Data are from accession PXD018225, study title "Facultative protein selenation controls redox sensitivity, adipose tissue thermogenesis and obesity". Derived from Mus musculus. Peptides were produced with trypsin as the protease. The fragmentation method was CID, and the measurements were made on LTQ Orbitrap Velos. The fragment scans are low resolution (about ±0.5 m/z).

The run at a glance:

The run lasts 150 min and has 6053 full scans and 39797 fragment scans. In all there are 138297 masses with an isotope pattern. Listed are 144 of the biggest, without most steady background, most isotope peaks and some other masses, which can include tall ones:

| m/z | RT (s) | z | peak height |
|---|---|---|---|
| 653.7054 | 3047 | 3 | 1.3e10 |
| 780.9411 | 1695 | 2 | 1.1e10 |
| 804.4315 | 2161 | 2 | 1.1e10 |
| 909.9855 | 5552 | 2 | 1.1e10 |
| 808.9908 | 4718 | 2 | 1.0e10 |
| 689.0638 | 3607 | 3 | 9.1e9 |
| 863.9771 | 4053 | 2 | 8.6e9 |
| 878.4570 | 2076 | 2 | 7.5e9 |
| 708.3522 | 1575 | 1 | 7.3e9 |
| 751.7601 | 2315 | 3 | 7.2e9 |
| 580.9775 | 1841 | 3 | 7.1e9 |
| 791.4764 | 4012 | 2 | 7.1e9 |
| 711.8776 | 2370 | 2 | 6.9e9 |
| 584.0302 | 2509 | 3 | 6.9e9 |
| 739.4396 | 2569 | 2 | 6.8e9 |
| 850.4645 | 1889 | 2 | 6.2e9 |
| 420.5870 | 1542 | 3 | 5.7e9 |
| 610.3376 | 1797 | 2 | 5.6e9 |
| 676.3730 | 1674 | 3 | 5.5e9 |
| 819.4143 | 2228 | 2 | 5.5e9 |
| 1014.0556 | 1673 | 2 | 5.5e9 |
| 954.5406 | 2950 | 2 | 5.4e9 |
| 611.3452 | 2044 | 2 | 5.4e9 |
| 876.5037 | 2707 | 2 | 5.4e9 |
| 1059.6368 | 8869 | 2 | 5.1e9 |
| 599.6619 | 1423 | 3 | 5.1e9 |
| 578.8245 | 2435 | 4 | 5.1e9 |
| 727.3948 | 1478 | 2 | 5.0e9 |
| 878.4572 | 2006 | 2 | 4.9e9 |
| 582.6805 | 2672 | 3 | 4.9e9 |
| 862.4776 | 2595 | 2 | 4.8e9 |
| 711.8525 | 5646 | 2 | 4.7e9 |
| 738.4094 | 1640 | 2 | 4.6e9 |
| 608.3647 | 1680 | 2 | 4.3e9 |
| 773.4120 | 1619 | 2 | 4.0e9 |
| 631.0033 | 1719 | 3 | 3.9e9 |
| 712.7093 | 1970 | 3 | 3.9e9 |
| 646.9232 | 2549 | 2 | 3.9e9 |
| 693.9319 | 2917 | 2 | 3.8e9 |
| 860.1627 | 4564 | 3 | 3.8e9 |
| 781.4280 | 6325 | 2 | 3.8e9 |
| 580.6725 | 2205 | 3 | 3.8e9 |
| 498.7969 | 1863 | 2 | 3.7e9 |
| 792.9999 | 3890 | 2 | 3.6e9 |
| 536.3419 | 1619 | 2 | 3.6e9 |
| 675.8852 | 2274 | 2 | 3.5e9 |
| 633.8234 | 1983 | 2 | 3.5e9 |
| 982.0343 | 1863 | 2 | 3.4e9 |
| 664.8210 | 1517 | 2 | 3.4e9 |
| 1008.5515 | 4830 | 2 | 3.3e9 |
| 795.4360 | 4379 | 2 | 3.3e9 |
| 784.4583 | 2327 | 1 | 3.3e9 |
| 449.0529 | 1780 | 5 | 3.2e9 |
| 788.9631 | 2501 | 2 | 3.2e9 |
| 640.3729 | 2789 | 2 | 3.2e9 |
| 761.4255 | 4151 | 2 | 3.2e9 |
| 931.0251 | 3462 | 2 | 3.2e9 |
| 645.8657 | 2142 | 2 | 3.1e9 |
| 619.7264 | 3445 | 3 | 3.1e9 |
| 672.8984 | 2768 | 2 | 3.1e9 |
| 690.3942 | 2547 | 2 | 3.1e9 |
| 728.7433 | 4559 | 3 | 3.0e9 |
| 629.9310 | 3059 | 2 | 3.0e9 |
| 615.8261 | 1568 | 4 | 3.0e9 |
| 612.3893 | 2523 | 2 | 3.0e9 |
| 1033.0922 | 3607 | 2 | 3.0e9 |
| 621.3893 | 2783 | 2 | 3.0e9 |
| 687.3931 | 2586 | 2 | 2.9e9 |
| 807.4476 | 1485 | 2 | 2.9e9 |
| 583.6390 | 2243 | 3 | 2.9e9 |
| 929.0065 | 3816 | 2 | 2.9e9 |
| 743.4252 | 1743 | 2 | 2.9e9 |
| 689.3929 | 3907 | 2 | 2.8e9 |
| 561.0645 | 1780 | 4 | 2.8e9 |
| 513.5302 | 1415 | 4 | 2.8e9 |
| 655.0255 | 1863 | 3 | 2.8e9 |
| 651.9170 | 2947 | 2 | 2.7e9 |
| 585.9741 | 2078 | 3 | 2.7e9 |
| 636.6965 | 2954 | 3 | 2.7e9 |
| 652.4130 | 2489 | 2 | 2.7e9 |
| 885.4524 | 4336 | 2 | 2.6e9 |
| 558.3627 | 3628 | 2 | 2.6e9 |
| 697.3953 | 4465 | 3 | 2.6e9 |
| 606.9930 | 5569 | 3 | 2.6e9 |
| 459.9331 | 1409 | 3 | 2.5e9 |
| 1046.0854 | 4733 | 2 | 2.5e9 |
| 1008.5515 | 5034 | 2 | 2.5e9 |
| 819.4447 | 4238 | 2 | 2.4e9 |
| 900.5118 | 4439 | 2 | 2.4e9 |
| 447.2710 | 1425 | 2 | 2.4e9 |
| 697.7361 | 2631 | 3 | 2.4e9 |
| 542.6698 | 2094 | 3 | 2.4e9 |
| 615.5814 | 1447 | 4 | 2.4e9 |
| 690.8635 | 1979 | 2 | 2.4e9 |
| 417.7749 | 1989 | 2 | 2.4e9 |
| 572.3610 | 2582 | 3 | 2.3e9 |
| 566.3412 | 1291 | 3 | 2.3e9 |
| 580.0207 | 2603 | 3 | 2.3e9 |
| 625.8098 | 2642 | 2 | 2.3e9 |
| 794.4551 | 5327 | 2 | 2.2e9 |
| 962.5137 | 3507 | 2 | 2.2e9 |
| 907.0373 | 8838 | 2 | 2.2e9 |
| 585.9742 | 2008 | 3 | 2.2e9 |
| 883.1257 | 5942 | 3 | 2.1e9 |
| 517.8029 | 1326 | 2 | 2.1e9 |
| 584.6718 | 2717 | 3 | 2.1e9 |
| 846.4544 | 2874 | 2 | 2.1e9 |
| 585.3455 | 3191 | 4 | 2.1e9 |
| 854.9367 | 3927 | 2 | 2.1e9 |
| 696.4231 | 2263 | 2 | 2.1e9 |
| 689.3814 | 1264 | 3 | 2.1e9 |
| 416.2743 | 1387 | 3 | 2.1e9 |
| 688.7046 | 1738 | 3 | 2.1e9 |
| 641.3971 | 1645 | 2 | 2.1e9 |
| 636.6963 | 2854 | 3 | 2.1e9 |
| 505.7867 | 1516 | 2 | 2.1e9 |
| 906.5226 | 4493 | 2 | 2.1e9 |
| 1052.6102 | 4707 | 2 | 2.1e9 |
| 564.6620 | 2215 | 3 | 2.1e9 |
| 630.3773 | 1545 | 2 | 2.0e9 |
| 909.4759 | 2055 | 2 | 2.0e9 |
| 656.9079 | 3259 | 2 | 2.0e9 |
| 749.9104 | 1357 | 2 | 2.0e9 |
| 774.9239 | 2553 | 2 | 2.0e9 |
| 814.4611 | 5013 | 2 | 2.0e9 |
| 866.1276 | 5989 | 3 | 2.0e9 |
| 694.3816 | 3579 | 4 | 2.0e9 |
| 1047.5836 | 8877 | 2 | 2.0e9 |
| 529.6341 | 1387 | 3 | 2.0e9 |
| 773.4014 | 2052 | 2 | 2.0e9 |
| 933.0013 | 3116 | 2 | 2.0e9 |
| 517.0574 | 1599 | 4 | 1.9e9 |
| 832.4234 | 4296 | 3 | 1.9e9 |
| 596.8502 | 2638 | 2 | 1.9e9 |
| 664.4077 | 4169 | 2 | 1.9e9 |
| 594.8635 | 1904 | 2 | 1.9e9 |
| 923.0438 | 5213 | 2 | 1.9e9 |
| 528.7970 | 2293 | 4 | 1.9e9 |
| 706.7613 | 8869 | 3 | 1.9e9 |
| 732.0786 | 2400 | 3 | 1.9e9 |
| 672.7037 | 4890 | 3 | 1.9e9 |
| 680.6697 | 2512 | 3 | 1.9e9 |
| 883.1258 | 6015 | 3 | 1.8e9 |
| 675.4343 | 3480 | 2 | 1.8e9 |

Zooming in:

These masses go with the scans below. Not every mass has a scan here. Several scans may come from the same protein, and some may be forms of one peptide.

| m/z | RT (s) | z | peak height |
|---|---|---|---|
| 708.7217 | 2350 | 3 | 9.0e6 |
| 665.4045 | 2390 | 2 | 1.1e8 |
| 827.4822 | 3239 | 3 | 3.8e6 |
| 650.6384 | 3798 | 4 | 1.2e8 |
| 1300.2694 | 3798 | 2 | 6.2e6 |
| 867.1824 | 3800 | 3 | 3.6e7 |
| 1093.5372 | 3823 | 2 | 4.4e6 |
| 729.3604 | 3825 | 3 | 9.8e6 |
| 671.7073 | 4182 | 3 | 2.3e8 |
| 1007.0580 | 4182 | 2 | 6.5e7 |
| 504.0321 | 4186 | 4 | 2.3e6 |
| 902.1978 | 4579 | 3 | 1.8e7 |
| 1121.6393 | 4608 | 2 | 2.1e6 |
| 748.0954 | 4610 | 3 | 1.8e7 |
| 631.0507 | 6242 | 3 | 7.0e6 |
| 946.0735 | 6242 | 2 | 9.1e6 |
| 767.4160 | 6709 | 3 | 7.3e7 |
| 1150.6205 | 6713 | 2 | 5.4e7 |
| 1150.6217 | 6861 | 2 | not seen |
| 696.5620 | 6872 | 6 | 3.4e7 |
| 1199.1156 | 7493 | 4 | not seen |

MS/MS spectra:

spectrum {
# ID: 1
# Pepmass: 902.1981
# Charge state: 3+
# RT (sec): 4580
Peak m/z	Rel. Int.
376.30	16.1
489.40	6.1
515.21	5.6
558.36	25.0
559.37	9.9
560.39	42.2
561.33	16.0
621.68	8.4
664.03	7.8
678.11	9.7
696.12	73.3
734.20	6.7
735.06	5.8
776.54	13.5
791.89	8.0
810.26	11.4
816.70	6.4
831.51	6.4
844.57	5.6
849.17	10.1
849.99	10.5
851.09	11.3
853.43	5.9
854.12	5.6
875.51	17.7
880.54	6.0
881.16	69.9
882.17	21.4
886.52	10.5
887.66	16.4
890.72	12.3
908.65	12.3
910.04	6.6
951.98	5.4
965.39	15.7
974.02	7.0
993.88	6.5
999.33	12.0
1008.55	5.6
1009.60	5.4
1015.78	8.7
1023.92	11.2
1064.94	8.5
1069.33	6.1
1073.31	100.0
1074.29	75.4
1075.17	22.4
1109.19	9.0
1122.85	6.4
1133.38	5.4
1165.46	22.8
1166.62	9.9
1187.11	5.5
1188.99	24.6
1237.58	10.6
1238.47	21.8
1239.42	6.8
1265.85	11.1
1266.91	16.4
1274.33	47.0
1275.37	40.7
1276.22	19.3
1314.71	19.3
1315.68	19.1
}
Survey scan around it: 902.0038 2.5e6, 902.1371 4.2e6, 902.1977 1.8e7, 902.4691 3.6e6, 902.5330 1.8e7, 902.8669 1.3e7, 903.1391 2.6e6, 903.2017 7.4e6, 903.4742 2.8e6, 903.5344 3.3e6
Peptide: [TMT6plex]-VNDTVQISLDSGK[TMT6plex]ITDAIK[TMT6plex] (high, 99%)
Source protein: 40S ribosomal protein S4 (Rps4l, Q3V1Z5)
Peak assignments: 376.30 -> y1, 489.40 -> y2, 558.36 -> b3, 559.37 -> b3 iso1, 560.39 -> y3, 561.33 -> y3 iso1, 696.12 -> y9^2+, 776.54 -> y5, 810.26 -> y11^2+, 844.57 -> y12-H2O^2+, 853.43 -> y12^2+, 886.52 -> b6, 908.65 -> b13^2+, 910.04 -> y13^2+, 965.39 -> b14^2+ or y14-H2O^2+, 974.02 -> y14^2+, 1015.78 -> b15^2+, 1023.92 -> y15^2+, 1073.31 -> b16^2+, 1122.85 -> y17-H2O^2+, 1165.46 -> b18^2+, 1188.99 -> y18^2+, 1314.71 -> b10, 1315.68 -> b10 iso1

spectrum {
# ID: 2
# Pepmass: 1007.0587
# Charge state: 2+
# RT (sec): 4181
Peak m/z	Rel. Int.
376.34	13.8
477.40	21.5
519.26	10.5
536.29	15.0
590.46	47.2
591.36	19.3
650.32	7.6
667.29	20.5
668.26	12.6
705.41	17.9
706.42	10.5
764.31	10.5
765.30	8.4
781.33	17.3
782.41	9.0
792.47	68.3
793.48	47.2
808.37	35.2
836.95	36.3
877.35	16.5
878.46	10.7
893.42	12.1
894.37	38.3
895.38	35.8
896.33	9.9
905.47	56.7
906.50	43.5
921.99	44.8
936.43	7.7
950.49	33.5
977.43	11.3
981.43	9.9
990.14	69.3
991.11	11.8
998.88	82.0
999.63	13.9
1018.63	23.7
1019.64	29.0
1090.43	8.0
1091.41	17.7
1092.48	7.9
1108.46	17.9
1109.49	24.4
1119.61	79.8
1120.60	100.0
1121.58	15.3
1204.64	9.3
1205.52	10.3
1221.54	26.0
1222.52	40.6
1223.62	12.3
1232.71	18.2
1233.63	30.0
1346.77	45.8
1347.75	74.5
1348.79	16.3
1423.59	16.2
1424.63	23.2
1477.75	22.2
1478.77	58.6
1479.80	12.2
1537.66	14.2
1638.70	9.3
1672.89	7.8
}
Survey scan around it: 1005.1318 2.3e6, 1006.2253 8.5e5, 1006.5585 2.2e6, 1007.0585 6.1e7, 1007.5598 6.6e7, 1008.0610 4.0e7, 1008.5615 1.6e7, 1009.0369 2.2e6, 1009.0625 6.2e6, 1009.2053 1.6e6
Peptide: NGGLGHMNITLLSDITK[TMT6plex] (high, 99%)
Source protein: Thioredoxin-dependent peroxide reductase, mitochondrial (Prdx3, P20108)
Peak assignments: 376.34 -> y1, 477.40 -> y2, 519.26 -> b6-NH3, 536.29 -> b6, 590.46 -> y3, 591.36 -> y3 iso1, 650.32 -> b7-NH3, 667.29 -> b7, 705.41 -> y4, 706.42 -> y4 iso1, 764.31 -> b8-NH3, 781.33 -> b8, 782.41 -> b8 iso1, 792.47 -> y5, 808.37 -> y12^2+, 836.95 -> y13^2+, 877.35 -> b9-NH3, 878.46 -> b9-NH3 iso1, 893.42 -> y14^2+, 894.37 -> b9, 905.47 -> y6, 921.99 -> y15^2+, 950.49 -> y16^2+, 977.43 -> b10-H2O, 1018.63 -> y7, 1090.43 -> b11-H2O, 1091.41 -> b11-NH3, 1092.48 -> b11-NH3 iso1, 1108.46 -> b11, 1119.61 -> y8, 1204.64 -> b12-NH3, 1221.54 -> b12, 1232.71 -> y9, 1346.77 -> y10, 1423.59 -> b14, 1477.75 -> y11

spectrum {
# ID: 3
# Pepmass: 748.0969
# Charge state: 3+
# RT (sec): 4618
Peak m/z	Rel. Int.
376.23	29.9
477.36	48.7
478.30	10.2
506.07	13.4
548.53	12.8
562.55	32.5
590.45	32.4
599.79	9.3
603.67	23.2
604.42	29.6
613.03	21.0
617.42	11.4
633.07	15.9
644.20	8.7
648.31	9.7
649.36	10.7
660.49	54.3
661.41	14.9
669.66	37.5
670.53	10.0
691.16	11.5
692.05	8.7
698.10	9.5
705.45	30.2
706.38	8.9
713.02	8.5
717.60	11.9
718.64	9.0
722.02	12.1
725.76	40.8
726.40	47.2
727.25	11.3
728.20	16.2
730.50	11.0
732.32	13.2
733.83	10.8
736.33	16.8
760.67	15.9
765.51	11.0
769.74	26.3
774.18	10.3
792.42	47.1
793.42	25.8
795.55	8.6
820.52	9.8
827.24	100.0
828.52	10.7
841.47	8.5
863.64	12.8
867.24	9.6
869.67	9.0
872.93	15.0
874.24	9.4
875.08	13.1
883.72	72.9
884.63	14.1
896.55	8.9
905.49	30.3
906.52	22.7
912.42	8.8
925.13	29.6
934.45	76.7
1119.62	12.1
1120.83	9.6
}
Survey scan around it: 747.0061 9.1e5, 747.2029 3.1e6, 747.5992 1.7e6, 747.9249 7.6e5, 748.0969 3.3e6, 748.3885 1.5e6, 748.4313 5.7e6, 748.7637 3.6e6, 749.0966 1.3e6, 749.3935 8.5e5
Against scan 2, the neutral mass is about 229.17 Da heavier. The peaks in common include scan 2's y1, y2, y3, y4, y5, y6 and y8.
Peptide: [TMT6plex]-NGGLGHMNITLLSDITK[TMT6plex] (high, 99%)
Source protein: Thioredoxin-dependent peroxide reductase, mitochondrial (Prdx3, P20108)
Peak assignments: 376.23 -> y1, 477.36 -> y2, 478.30 -> y2 iso1, 562.55 -> b9^2+, 590.45 -> y3, 613.03 -> b10^2+, 660.49 -> b11-H2O^2+, 669.66 -> b11^2+, 705.45 -> y4, 706.38 -> y4 iso1, 726.40 -> b12^2+, 792.42 -> y5, 793.42 -> y5 iso1, 827.24 -> b14^2+, 883.72 -> b15^2+, 905.49 -> y6, 925.13 -> b16-H2O^2+, 934.45 -> b16^2+, 1119.62 -> y8

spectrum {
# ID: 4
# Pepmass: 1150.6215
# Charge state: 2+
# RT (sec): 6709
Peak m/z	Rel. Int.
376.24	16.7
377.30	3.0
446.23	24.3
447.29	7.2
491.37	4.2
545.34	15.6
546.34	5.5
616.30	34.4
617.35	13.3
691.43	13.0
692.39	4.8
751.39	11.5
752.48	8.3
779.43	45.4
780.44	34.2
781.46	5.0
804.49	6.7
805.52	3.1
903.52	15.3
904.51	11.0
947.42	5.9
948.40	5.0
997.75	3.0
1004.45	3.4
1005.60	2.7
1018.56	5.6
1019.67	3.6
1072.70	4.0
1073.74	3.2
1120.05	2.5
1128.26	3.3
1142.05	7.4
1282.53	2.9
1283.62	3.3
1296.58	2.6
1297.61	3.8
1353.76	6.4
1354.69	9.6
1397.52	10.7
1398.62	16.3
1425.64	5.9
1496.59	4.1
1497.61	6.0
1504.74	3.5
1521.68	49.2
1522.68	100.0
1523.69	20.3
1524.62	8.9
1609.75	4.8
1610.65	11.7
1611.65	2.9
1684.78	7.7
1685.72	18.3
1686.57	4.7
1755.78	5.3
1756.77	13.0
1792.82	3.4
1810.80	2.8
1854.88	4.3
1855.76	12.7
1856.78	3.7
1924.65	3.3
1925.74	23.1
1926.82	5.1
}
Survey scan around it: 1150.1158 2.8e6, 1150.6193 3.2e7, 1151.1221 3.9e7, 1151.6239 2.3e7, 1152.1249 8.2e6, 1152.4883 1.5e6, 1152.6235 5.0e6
Peptide: [TMT6plex]-TDVAYPAGFMDVISIDK[TMT6plex] (high, 99%)
Source protein: 40S ribosomal protein S4 (Rps4l, Q3V1Z5)
Peak assignments: 376.24 -> y1, 377.30 -> y1 iso1, 446.23 -> b2, 447.29 -> b2 iso1, 491.37 -> y2, 545.34 -> b3, 546.34 -> b3 iso1, 616.30 -> b4, 617.35 -> b4 iso1, 691.43 -> y4, 692.39 -> y4 iso1, 751.39 -> a5, 779.43 -> b5, 804.49 -> y5, 805.52 -> y5 iso1, 903.52 -> y6, 904.51 -> y6 iso1, 947.42 -> b7, 1004.45 -> b8, 1005.60 -> b8 iso1, 1018.56 -> y7, 1019.67 -> y7 iso1, 1282.53 -> b10, 1296.58 -> y9, 1353.76 -> y10, 1397.52 -> b11, 1496.59 -> b12, 1504.74 -> y12-NH3, 1521.68 -> y12, 1609.75 -> b13, 1684.78 -> y13, 1755.78 -> y14, 1792.82 -> b15-NH3, 1854.88 -> y15

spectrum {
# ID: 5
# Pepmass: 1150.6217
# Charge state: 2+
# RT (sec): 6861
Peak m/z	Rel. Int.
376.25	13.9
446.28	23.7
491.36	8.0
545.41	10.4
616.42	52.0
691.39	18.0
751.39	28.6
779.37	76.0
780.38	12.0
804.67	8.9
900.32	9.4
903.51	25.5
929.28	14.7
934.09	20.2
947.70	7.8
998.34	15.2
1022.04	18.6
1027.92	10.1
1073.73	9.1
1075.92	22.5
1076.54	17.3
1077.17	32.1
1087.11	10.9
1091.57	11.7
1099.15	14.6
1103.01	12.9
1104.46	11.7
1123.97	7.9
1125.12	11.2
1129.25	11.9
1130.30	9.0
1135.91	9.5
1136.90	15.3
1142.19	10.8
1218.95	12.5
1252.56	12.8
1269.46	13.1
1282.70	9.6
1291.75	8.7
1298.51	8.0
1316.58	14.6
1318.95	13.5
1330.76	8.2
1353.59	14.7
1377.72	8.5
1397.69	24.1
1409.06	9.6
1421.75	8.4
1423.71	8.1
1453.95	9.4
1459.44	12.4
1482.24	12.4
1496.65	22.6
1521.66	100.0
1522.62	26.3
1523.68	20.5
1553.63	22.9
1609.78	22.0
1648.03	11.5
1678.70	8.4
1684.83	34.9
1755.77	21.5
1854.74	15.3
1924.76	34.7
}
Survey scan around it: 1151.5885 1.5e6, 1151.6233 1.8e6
The same precursor as scan 4, but 3 min later. Shared peaks include that scan's y4, y5, y6, y10, y12, y13, y14 and y15.
Peptide: [TMT6plex]-TDVAYPAGFMDVISIDK[TMT6plex] (high, 99%)
Source protein: 40S ribosomal protein S4 (Rps4l, Q3V1Z5)
Peak assignments: 376.25 -> y1, 446.28 -> b2, 491.36 -> y2, 545.41 -> b3, 616.42 -> b4, 691.39 -> y4, 751.39 -> a5, 779.37 -> b5, 780.38 -> b5 iso1, 804.67 -> y5, 903.51 -> y6, 929.28 -> b7-H2O, 947.70 -> b7, 1282.70 -> b10, 1353.59 -> y10, 1397.69 -> b11, 1496.65 -> b12, 1521.66 -> y12, 1522.62 -> y12 iso1, 1609.78 -> b13, 1678.70 -> b14-H2O, 1684.83 -> y13, 1755.77 -> y14, 1854.74 -> y15, 1924.76 -> b16

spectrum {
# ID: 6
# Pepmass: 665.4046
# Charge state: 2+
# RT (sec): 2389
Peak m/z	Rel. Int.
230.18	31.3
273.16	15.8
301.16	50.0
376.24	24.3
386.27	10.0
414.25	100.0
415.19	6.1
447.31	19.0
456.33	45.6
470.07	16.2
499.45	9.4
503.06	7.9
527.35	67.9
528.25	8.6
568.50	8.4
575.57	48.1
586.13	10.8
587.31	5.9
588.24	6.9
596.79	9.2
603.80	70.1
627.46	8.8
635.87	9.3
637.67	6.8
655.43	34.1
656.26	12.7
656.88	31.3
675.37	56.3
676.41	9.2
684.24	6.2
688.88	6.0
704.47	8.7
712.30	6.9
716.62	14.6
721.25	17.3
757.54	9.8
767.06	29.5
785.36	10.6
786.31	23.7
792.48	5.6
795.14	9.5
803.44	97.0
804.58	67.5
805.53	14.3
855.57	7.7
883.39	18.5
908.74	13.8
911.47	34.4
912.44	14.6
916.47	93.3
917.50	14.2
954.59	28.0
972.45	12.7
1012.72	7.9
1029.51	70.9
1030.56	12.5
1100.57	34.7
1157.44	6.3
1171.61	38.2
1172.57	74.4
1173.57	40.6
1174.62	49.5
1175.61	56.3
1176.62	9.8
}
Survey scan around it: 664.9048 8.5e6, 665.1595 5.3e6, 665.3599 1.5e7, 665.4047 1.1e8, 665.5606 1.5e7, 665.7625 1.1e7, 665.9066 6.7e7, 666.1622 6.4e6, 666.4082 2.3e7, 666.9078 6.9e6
Peptide: [TMT6plex]-ALIQC[Nethylmaleimide]AK[TMT6plex] (high, 99%)
Source protein: Vinculin (Vcl, Q64727)
Peak assignments: 273.16 -> a1, 301.16 -> b1, 376.24 -> y1, 386.27 -> a2, 414.25 -> b2, 415.19 -> b2 iso1, 447.31 -> y2, 499.45 -> a3, 527.35 -> b3, 528.25 -> b3 iso1, 627.46 -> a4, 655.43 -> b4, 656.26 -> b4 iso1, 675.37 -> y3, 676.41 -> y3 iso1, 785.36 -> y4-H2O, 803.44 -> y4, 855.57 -> a5, 883.39 -> b5, 916.47 -> y5, 917.50 -> y5 iso1, 954.59 -> b6, 1029.51 -> y6, 1030.56 -> y6 iso1

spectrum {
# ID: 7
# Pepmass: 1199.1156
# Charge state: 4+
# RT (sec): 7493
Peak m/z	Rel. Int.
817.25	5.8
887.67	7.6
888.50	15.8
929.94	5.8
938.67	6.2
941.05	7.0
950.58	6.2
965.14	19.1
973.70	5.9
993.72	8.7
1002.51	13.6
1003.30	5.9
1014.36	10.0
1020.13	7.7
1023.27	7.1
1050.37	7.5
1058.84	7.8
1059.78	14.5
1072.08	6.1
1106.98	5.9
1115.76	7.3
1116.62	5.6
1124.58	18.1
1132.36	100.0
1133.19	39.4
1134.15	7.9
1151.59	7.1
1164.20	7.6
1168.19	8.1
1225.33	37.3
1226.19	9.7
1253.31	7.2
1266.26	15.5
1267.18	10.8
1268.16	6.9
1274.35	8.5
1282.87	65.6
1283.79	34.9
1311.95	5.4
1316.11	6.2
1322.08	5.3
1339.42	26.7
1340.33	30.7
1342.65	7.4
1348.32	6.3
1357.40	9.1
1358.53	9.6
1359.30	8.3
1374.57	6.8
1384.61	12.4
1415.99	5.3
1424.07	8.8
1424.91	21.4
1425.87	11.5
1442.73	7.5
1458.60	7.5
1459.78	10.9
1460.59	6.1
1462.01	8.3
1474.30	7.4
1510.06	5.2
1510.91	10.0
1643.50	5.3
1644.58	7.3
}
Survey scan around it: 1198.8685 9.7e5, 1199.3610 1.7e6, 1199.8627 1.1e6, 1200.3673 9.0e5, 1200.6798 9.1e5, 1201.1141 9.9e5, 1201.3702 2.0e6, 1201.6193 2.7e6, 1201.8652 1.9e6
Peptide: [TMT6plex]-QAIDDDC[Nethylmaleimide]NQTGQMTAGLLDWPQGTFASQVTLEGDK[TMT6plex]VK[TMT6plex] (fairly high, 90%)
Source protein: Electron transfer flavoprotein subunit beta (Etfb, Q9DCW4)
Peak assignments: 1002.51 -> b16^2+, 1132.36 -> y17^2+, 1225.33 -> y18^2+, 1266.26 -> b20^2+, 1282.87 -> y19^2+, 1339.42 -> y20^2+, 1357.40 -> b9, 1358.53 -> b9 iso1, 1458.60 -> b10, 1459.78 -> y23^2+

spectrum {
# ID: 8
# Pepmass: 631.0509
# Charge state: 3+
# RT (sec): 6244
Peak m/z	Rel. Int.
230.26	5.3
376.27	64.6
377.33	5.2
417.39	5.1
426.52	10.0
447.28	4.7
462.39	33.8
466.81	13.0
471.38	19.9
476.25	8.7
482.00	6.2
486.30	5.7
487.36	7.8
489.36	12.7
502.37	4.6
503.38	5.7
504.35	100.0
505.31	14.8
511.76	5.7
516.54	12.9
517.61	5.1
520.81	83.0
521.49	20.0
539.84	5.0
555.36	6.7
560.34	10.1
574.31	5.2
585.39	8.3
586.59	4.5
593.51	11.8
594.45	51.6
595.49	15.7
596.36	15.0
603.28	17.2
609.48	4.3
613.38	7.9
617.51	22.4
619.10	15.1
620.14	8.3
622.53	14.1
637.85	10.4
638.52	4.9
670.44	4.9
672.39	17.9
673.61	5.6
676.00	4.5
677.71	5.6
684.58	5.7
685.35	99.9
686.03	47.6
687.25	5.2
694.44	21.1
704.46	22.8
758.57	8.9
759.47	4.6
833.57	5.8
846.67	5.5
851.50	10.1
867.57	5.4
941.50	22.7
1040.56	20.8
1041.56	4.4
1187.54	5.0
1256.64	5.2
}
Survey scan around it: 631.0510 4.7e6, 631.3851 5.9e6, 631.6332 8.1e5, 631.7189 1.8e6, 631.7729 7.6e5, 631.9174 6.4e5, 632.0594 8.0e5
Peptide: [TMT6plex]-LESLPTAVFSLQK[TMT6plex] (high, 99%)
Source protein: Volume-regulated anion channel subunit LRRC8D (Lrrc8d, Q8BGR2)
Peak assignments: 376.27 -> y1, 377.33 -> y1 iso1, 462.39 -> b7-H2O^2+, 466.81 -> y6-H2O^2+, 471.38 -> b7^2+, 476.25 -> y6^2+, 486.30 -> y2-H2O, 487.36 -> y2-NH3, 502.37 -> y7-H2O^2+, 504.35 -> y2, 505.31 -> y2 iso1, 520.81 -> b8^2+, 585.39 -> b9-H2O^2+, 594.45 -> b9^2+, 617.51 -> y3, 637.85 -> b10^2+, 672.39 -> b4, 685.35 -> b11-H2O^2+, 694.44 -> b11^2+, 704.46 -> y4, 758.57 -> b12^2+, 833.57 -> y5-H2O, 851.50 -> y5, 941.50 -> b7, 1040.56 -> b8, 1041.56 -> b8 iso1, 1187.54 -> b9, 1256.64 -> b10-H2O

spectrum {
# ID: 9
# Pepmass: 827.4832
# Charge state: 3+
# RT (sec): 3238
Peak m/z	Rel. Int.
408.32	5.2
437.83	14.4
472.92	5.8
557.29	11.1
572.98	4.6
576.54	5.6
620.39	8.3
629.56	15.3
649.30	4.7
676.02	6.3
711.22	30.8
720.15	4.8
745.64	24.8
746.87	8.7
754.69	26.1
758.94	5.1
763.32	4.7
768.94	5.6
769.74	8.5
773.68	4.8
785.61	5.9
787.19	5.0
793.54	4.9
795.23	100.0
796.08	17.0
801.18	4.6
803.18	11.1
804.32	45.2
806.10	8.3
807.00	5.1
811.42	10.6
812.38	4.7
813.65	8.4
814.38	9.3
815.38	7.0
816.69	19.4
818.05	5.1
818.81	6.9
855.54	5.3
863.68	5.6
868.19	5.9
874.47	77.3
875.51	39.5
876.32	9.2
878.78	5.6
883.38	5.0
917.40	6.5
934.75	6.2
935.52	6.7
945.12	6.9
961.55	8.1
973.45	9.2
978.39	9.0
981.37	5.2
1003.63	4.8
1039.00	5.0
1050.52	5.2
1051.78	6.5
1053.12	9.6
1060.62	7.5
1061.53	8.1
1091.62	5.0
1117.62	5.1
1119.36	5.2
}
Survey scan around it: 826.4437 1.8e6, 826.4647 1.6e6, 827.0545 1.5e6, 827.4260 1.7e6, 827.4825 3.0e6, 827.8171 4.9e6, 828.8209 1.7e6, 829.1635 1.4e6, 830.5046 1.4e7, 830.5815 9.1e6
Peptide: [TMT6plex]-K[TMT6plex]IDELSLYSVPEGQSK[TMT6plex] (high, 99%)
Source protein: MICOS complex subunit Mic26 (Apoo, Q9DCZ4)
Peak assignments: 437.83 -> y6^2+, 629.56 -> b7^2+, 711.22 -> b8^2+, 745.64 -> b9-H2O^2+, 754.69 -> b9^2+, 768.94 -> y12^2+, 795.23 -> b10-H2O^2+, 804.32 -> b10^2+, 874.47 -> y6, 875.51 -> y6 iso1, 973.45 -> y7, 1053.12 -> b15^2+, 1060.62 -> y8

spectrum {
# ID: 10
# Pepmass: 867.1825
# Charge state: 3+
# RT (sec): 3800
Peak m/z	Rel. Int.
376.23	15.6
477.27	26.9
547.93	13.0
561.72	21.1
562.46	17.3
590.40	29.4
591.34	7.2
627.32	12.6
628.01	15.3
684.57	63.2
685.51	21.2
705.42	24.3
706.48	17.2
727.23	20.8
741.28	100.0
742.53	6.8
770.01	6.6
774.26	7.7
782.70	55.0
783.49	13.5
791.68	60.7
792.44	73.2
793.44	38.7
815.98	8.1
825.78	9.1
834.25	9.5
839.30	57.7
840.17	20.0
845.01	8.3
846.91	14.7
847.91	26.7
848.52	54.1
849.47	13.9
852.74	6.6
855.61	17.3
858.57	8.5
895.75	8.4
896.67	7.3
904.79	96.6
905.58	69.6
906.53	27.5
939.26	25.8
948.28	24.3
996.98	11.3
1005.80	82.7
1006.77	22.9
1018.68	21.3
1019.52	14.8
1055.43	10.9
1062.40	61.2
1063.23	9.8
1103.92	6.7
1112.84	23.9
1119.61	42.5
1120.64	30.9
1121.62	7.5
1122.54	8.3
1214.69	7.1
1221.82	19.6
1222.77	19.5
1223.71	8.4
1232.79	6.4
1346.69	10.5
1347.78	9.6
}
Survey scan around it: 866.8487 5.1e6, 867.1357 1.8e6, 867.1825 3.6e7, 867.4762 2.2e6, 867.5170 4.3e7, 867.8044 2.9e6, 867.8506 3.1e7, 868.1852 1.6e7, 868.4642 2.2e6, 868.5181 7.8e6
Relative to scan 3, this peptide measures about 357.26 Da heavier. Shared peaks include that scan's y1, y2, y3, y4, y5, y6 and y8. Moved by the same mass, divided by the ion's charge: that scan's b9^2+ to 741.28 (b10^2+ here), b10^2+ to 791.68 (b11^2+ here), b11^2+ to 847.91 (b12^2+ here), b12^2+ to 904.79 (b13^2+ here), b14^2+ to 1005.80 (b15^2+ here).
Peptide: [TMT6plex]-K[TMT6plex]NGGLGHMNITLLSDITK[TMT6plex] (high, 99%)
Source protein: Thioredoxin-dependent peroxide reductase, mitochondrial (Prdx3, P20108)
Peak assignments: 376.23 -> y1, 477.27 -> y2, 590.40 -> y3, 591.34 -> y3 iso1, 627.32 -> b8^2+, 684.57 -> b9^2+, 705.42 -> y4, 741.28 -> b10^2+, 791.68 -> b11^2+, 792.44 -> y5, 793.44 -> y5 iso1, 847.91 -> b12^2+, 895.75 -> b13-H2O^2+, 904.79 -> b13^2+, 905.58 -> y6, 906.53 -> y6 iso1, 939.26 -> b14-H2O^2+, 948.28 -> b14^2+, 1005.80 -> b15^2+, 1018.68 -> y7, 1019.52 -> y7 iso1, 1062.40 -> b16^2+, 1112.84 -> b17^2+, 1119.61 -> y8, 1120.64 -> y8 iso1, 1122.54 -> b7, 1214.69 -> y9-H2O, 1232.79 -> y9, 1346.69 -> y10, 1347.78 -> y10 iso1

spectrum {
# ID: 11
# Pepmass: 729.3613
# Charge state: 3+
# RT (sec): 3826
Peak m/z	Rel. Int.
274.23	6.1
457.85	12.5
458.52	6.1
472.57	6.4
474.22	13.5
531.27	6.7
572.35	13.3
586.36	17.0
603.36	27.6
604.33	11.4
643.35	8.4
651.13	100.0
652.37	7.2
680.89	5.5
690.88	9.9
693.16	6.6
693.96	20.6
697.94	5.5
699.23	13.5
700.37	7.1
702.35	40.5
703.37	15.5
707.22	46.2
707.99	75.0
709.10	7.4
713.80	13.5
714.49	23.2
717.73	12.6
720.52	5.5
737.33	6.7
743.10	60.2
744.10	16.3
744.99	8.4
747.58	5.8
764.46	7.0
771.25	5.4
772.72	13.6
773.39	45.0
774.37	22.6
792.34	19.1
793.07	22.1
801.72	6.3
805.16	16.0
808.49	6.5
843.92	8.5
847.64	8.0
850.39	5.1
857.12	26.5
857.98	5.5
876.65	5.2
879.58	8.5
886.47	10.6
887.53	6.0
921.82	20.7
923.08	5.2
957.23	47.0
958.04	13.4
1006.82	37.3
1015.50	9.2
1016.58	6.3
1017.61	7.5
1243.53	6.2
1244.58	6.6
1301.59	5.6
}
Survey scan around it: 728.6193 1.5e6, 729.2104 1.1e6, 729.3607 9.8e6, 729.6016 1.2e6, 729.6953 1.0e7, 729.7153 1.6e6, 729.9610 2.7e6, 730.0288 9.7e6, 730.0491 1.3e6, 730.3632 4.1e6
Peptide: [TMT6plex]-HSMNPFC[Nethylmaleimide]EIAVEEAVR (high, 99%)
Source protein: Electron transfer flavoprotein subunit beta (Etfb, Q9DCW4)
Peak assignments: 274.23 -> y2, 474.22 -> y4, 586.36 -> b7^2+ or y5-NH3, 603.36 -> y5, 604.33 -> y5 iso1, 651.13 -> b8^2+, 699.23 -> b4, 700.37 -> b4 iso1, 702.35 -> y6, 703.37 -> y6 iso1, 707.22 -> b9^2+, 743.10 -> b10^2+, 773.39 -> y7, 774.37 -> y7 iso1, 792.34 -> b11^2+ or y13-H2O^2+, 857.12 -> b12^2+, 886.47 -> y8, 887.53 -> y8 iso1, 921.82 -> b13^2+, 957.23 -> b14^2+, 1006.82 -> b15^2+, 1015.50 -> y9, 1016.58 -> y9 iso1, 1243.53 -> y10

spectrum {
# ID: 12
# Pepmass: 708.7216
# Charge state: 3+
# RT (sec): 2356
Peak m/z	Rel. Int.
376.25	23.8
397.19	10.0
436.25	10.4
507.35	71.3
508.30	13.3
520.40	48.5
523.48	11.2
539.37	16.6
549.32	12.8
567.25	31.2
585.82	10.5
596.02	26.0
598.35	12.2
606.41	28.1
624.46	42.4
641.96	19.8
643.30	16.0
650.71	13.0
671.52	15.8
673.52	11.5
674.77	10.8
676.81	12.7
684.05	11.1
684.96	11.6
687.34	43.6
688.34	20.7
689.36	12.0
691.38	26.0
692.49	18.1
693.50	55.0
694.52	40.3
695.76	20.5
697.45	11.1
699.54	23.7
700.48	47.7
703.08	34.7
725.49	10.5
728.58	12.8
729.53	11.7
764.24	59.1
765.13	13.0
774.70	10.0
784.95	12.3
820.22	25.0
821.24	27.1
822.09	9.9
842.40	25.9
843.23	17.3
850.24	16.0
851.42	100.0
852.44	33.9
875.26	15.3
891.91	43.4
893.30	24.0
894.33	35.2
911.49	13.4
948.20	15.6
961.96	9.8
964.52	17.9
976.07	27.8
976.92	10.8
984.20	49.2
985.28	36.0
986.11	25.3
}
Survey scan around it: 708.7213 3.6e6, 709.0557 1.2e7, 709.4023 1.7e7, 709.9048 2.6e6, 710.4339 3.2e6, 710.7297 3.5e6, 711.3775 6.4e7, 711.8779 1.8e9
Peptide: [TMT6plex]-LVNGASANEGRVEIFYR (fairly high, 95%)
Source protein: Galectin-3-binding protein (Lgals3bp, Q07797)
Peak assignments: 520.40 -> y8^2+, 539.37 -> b3-NH3, 598.35 -> y4, 641.96 -> y10^2+, 699.54 -> b12^2+, 703.08 -> precursor-H2O^3+, 764.24 -> b13^2+, 784.95 -> y14^2+, 842.40 -> b7 or y15^2+, 891.91 -> y16^2+, 894.33 -> b15^2+, 964.52 -> y7-H2O

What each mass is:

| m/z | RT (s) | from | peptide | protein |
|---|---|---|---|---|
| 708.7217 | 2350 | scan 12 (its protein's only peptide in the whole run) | [TMT6plex]-LVNGASANEGRVEIFYR | Lgals3bp (rests on one peptide) |
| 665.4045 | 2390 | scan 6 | [TMT6plex]-ALIQC[Nethylmaleimide]AK[TMT6plex] | Vcl |
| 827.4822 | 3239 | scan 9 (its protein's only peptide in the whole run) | [TMT6plex]-K[TMT6plex]IDELSLYSVPEGQSK[TMT6plex] | Apoo (rests on one peptide) |
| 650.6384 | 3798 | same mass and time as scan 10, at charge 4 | [TMT6plex]-K[TMT6plex]NGGLGHMNITLLSDITK[TMT6plex] | Prdx3 |
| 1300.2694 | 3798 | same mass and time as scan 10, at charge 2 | [TMT6plex]-K[TMT6plex]NGGLGHMNITLLSDITK[TMT6plex] | Prdx3 |
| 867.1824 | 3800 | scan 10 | [TMT6plex]-K[TMT6plex]NGGLGHMNITLLSDITK[TMT6plex] | Prdx3 |
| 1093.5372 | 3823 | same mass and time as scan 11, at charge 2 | [TMT6plex]-HSMNPFC[Nethylmaleimide]EIAVEEAVR | Etfb |
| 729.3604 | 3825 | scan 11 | [TMT6plex]-HSMNPFC[Nethylmaleimide]EIAVEEAVR | Etfb |
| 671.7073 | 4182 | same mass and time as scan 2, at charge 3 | NGGLGHMNITLLSDITK[TMT6plex] | Prdx3 |
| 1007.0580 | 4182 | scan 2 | NGGLGHMNITLLSDITK[TMT6plex] | Prdx3 |
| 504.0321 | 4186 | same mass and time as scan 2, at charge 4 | NGGLGHMNITLLSDITK[TMT6plex] | Prdx3 |
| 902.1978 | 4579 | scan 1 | [TMT6plex]-VNDTVQISLDSGK[TMT6plex]ITDAIK[TMT6plex] | Rps4l |
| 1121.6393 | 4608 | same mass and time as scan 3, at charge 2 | [TMT6plex]-NGGLGHMNITLLSDITK[TMT6plex] | Prdx3 |
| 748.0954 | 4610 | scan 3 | [TMT6plex]-NGGLGHMNITLLSDITK[TMT6plex] | Prdx3 |
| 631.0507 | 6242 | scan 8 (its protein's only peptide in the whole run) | [TMT6plex]-LESLPTAVFSLQK[TMT6plex] | Lrrc8d (rests on one peptide) |
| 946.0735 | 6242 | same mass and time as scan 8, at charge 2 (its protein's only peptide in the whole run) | [TMT6plex]-LESLPTAVFSLQK[TMT6plex] | Lrrc8d (rests on one peptide) |
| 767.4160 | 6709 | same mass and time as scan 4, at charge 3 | [TMT6plex]-TDVAYPAGFMDVISIDK[TMT6plex] | Rps4l |
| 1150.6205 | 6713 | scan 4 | [TMT6plex]-TDVAYPAGFMDVISIDK[TMT6plex] | Rps4l |
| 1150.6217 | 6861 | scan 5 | [TMT6plex]-TDVAYPAGFMDVISIDK[TMT6plex] | Rps4l |
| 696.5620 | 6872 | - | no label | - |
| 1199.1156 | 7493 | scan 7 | [TMT6plex]-QAIDDDC[Nethylmaleimide]NQTGQMTAGLLDWPQGTFASQVTLEGDK[TMT6plex]VK[TMT6plex] | Etfb |

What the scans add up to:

- Scans 1, 4 and 5: 2 peptides of 40S ribosomal protein S4 (Rps4l, Q3V1Z5). These scans cover residues 78-94 and 156-174 of its 262 residues.
- Scans 2, 3 and 10: 2 peptides of Thioredoxin-dependent peroxide reductase, mitochondrial (Prdx3, P20108). These scans cover residues 150-167 of its 257 residues.
- Scans 7 and 11: 2 peptides of Electron transfer flavoprotein subunit beta (Etfb, Q9DCW4). These scans cover residues 36-51 and 125-161 of its 255 residues.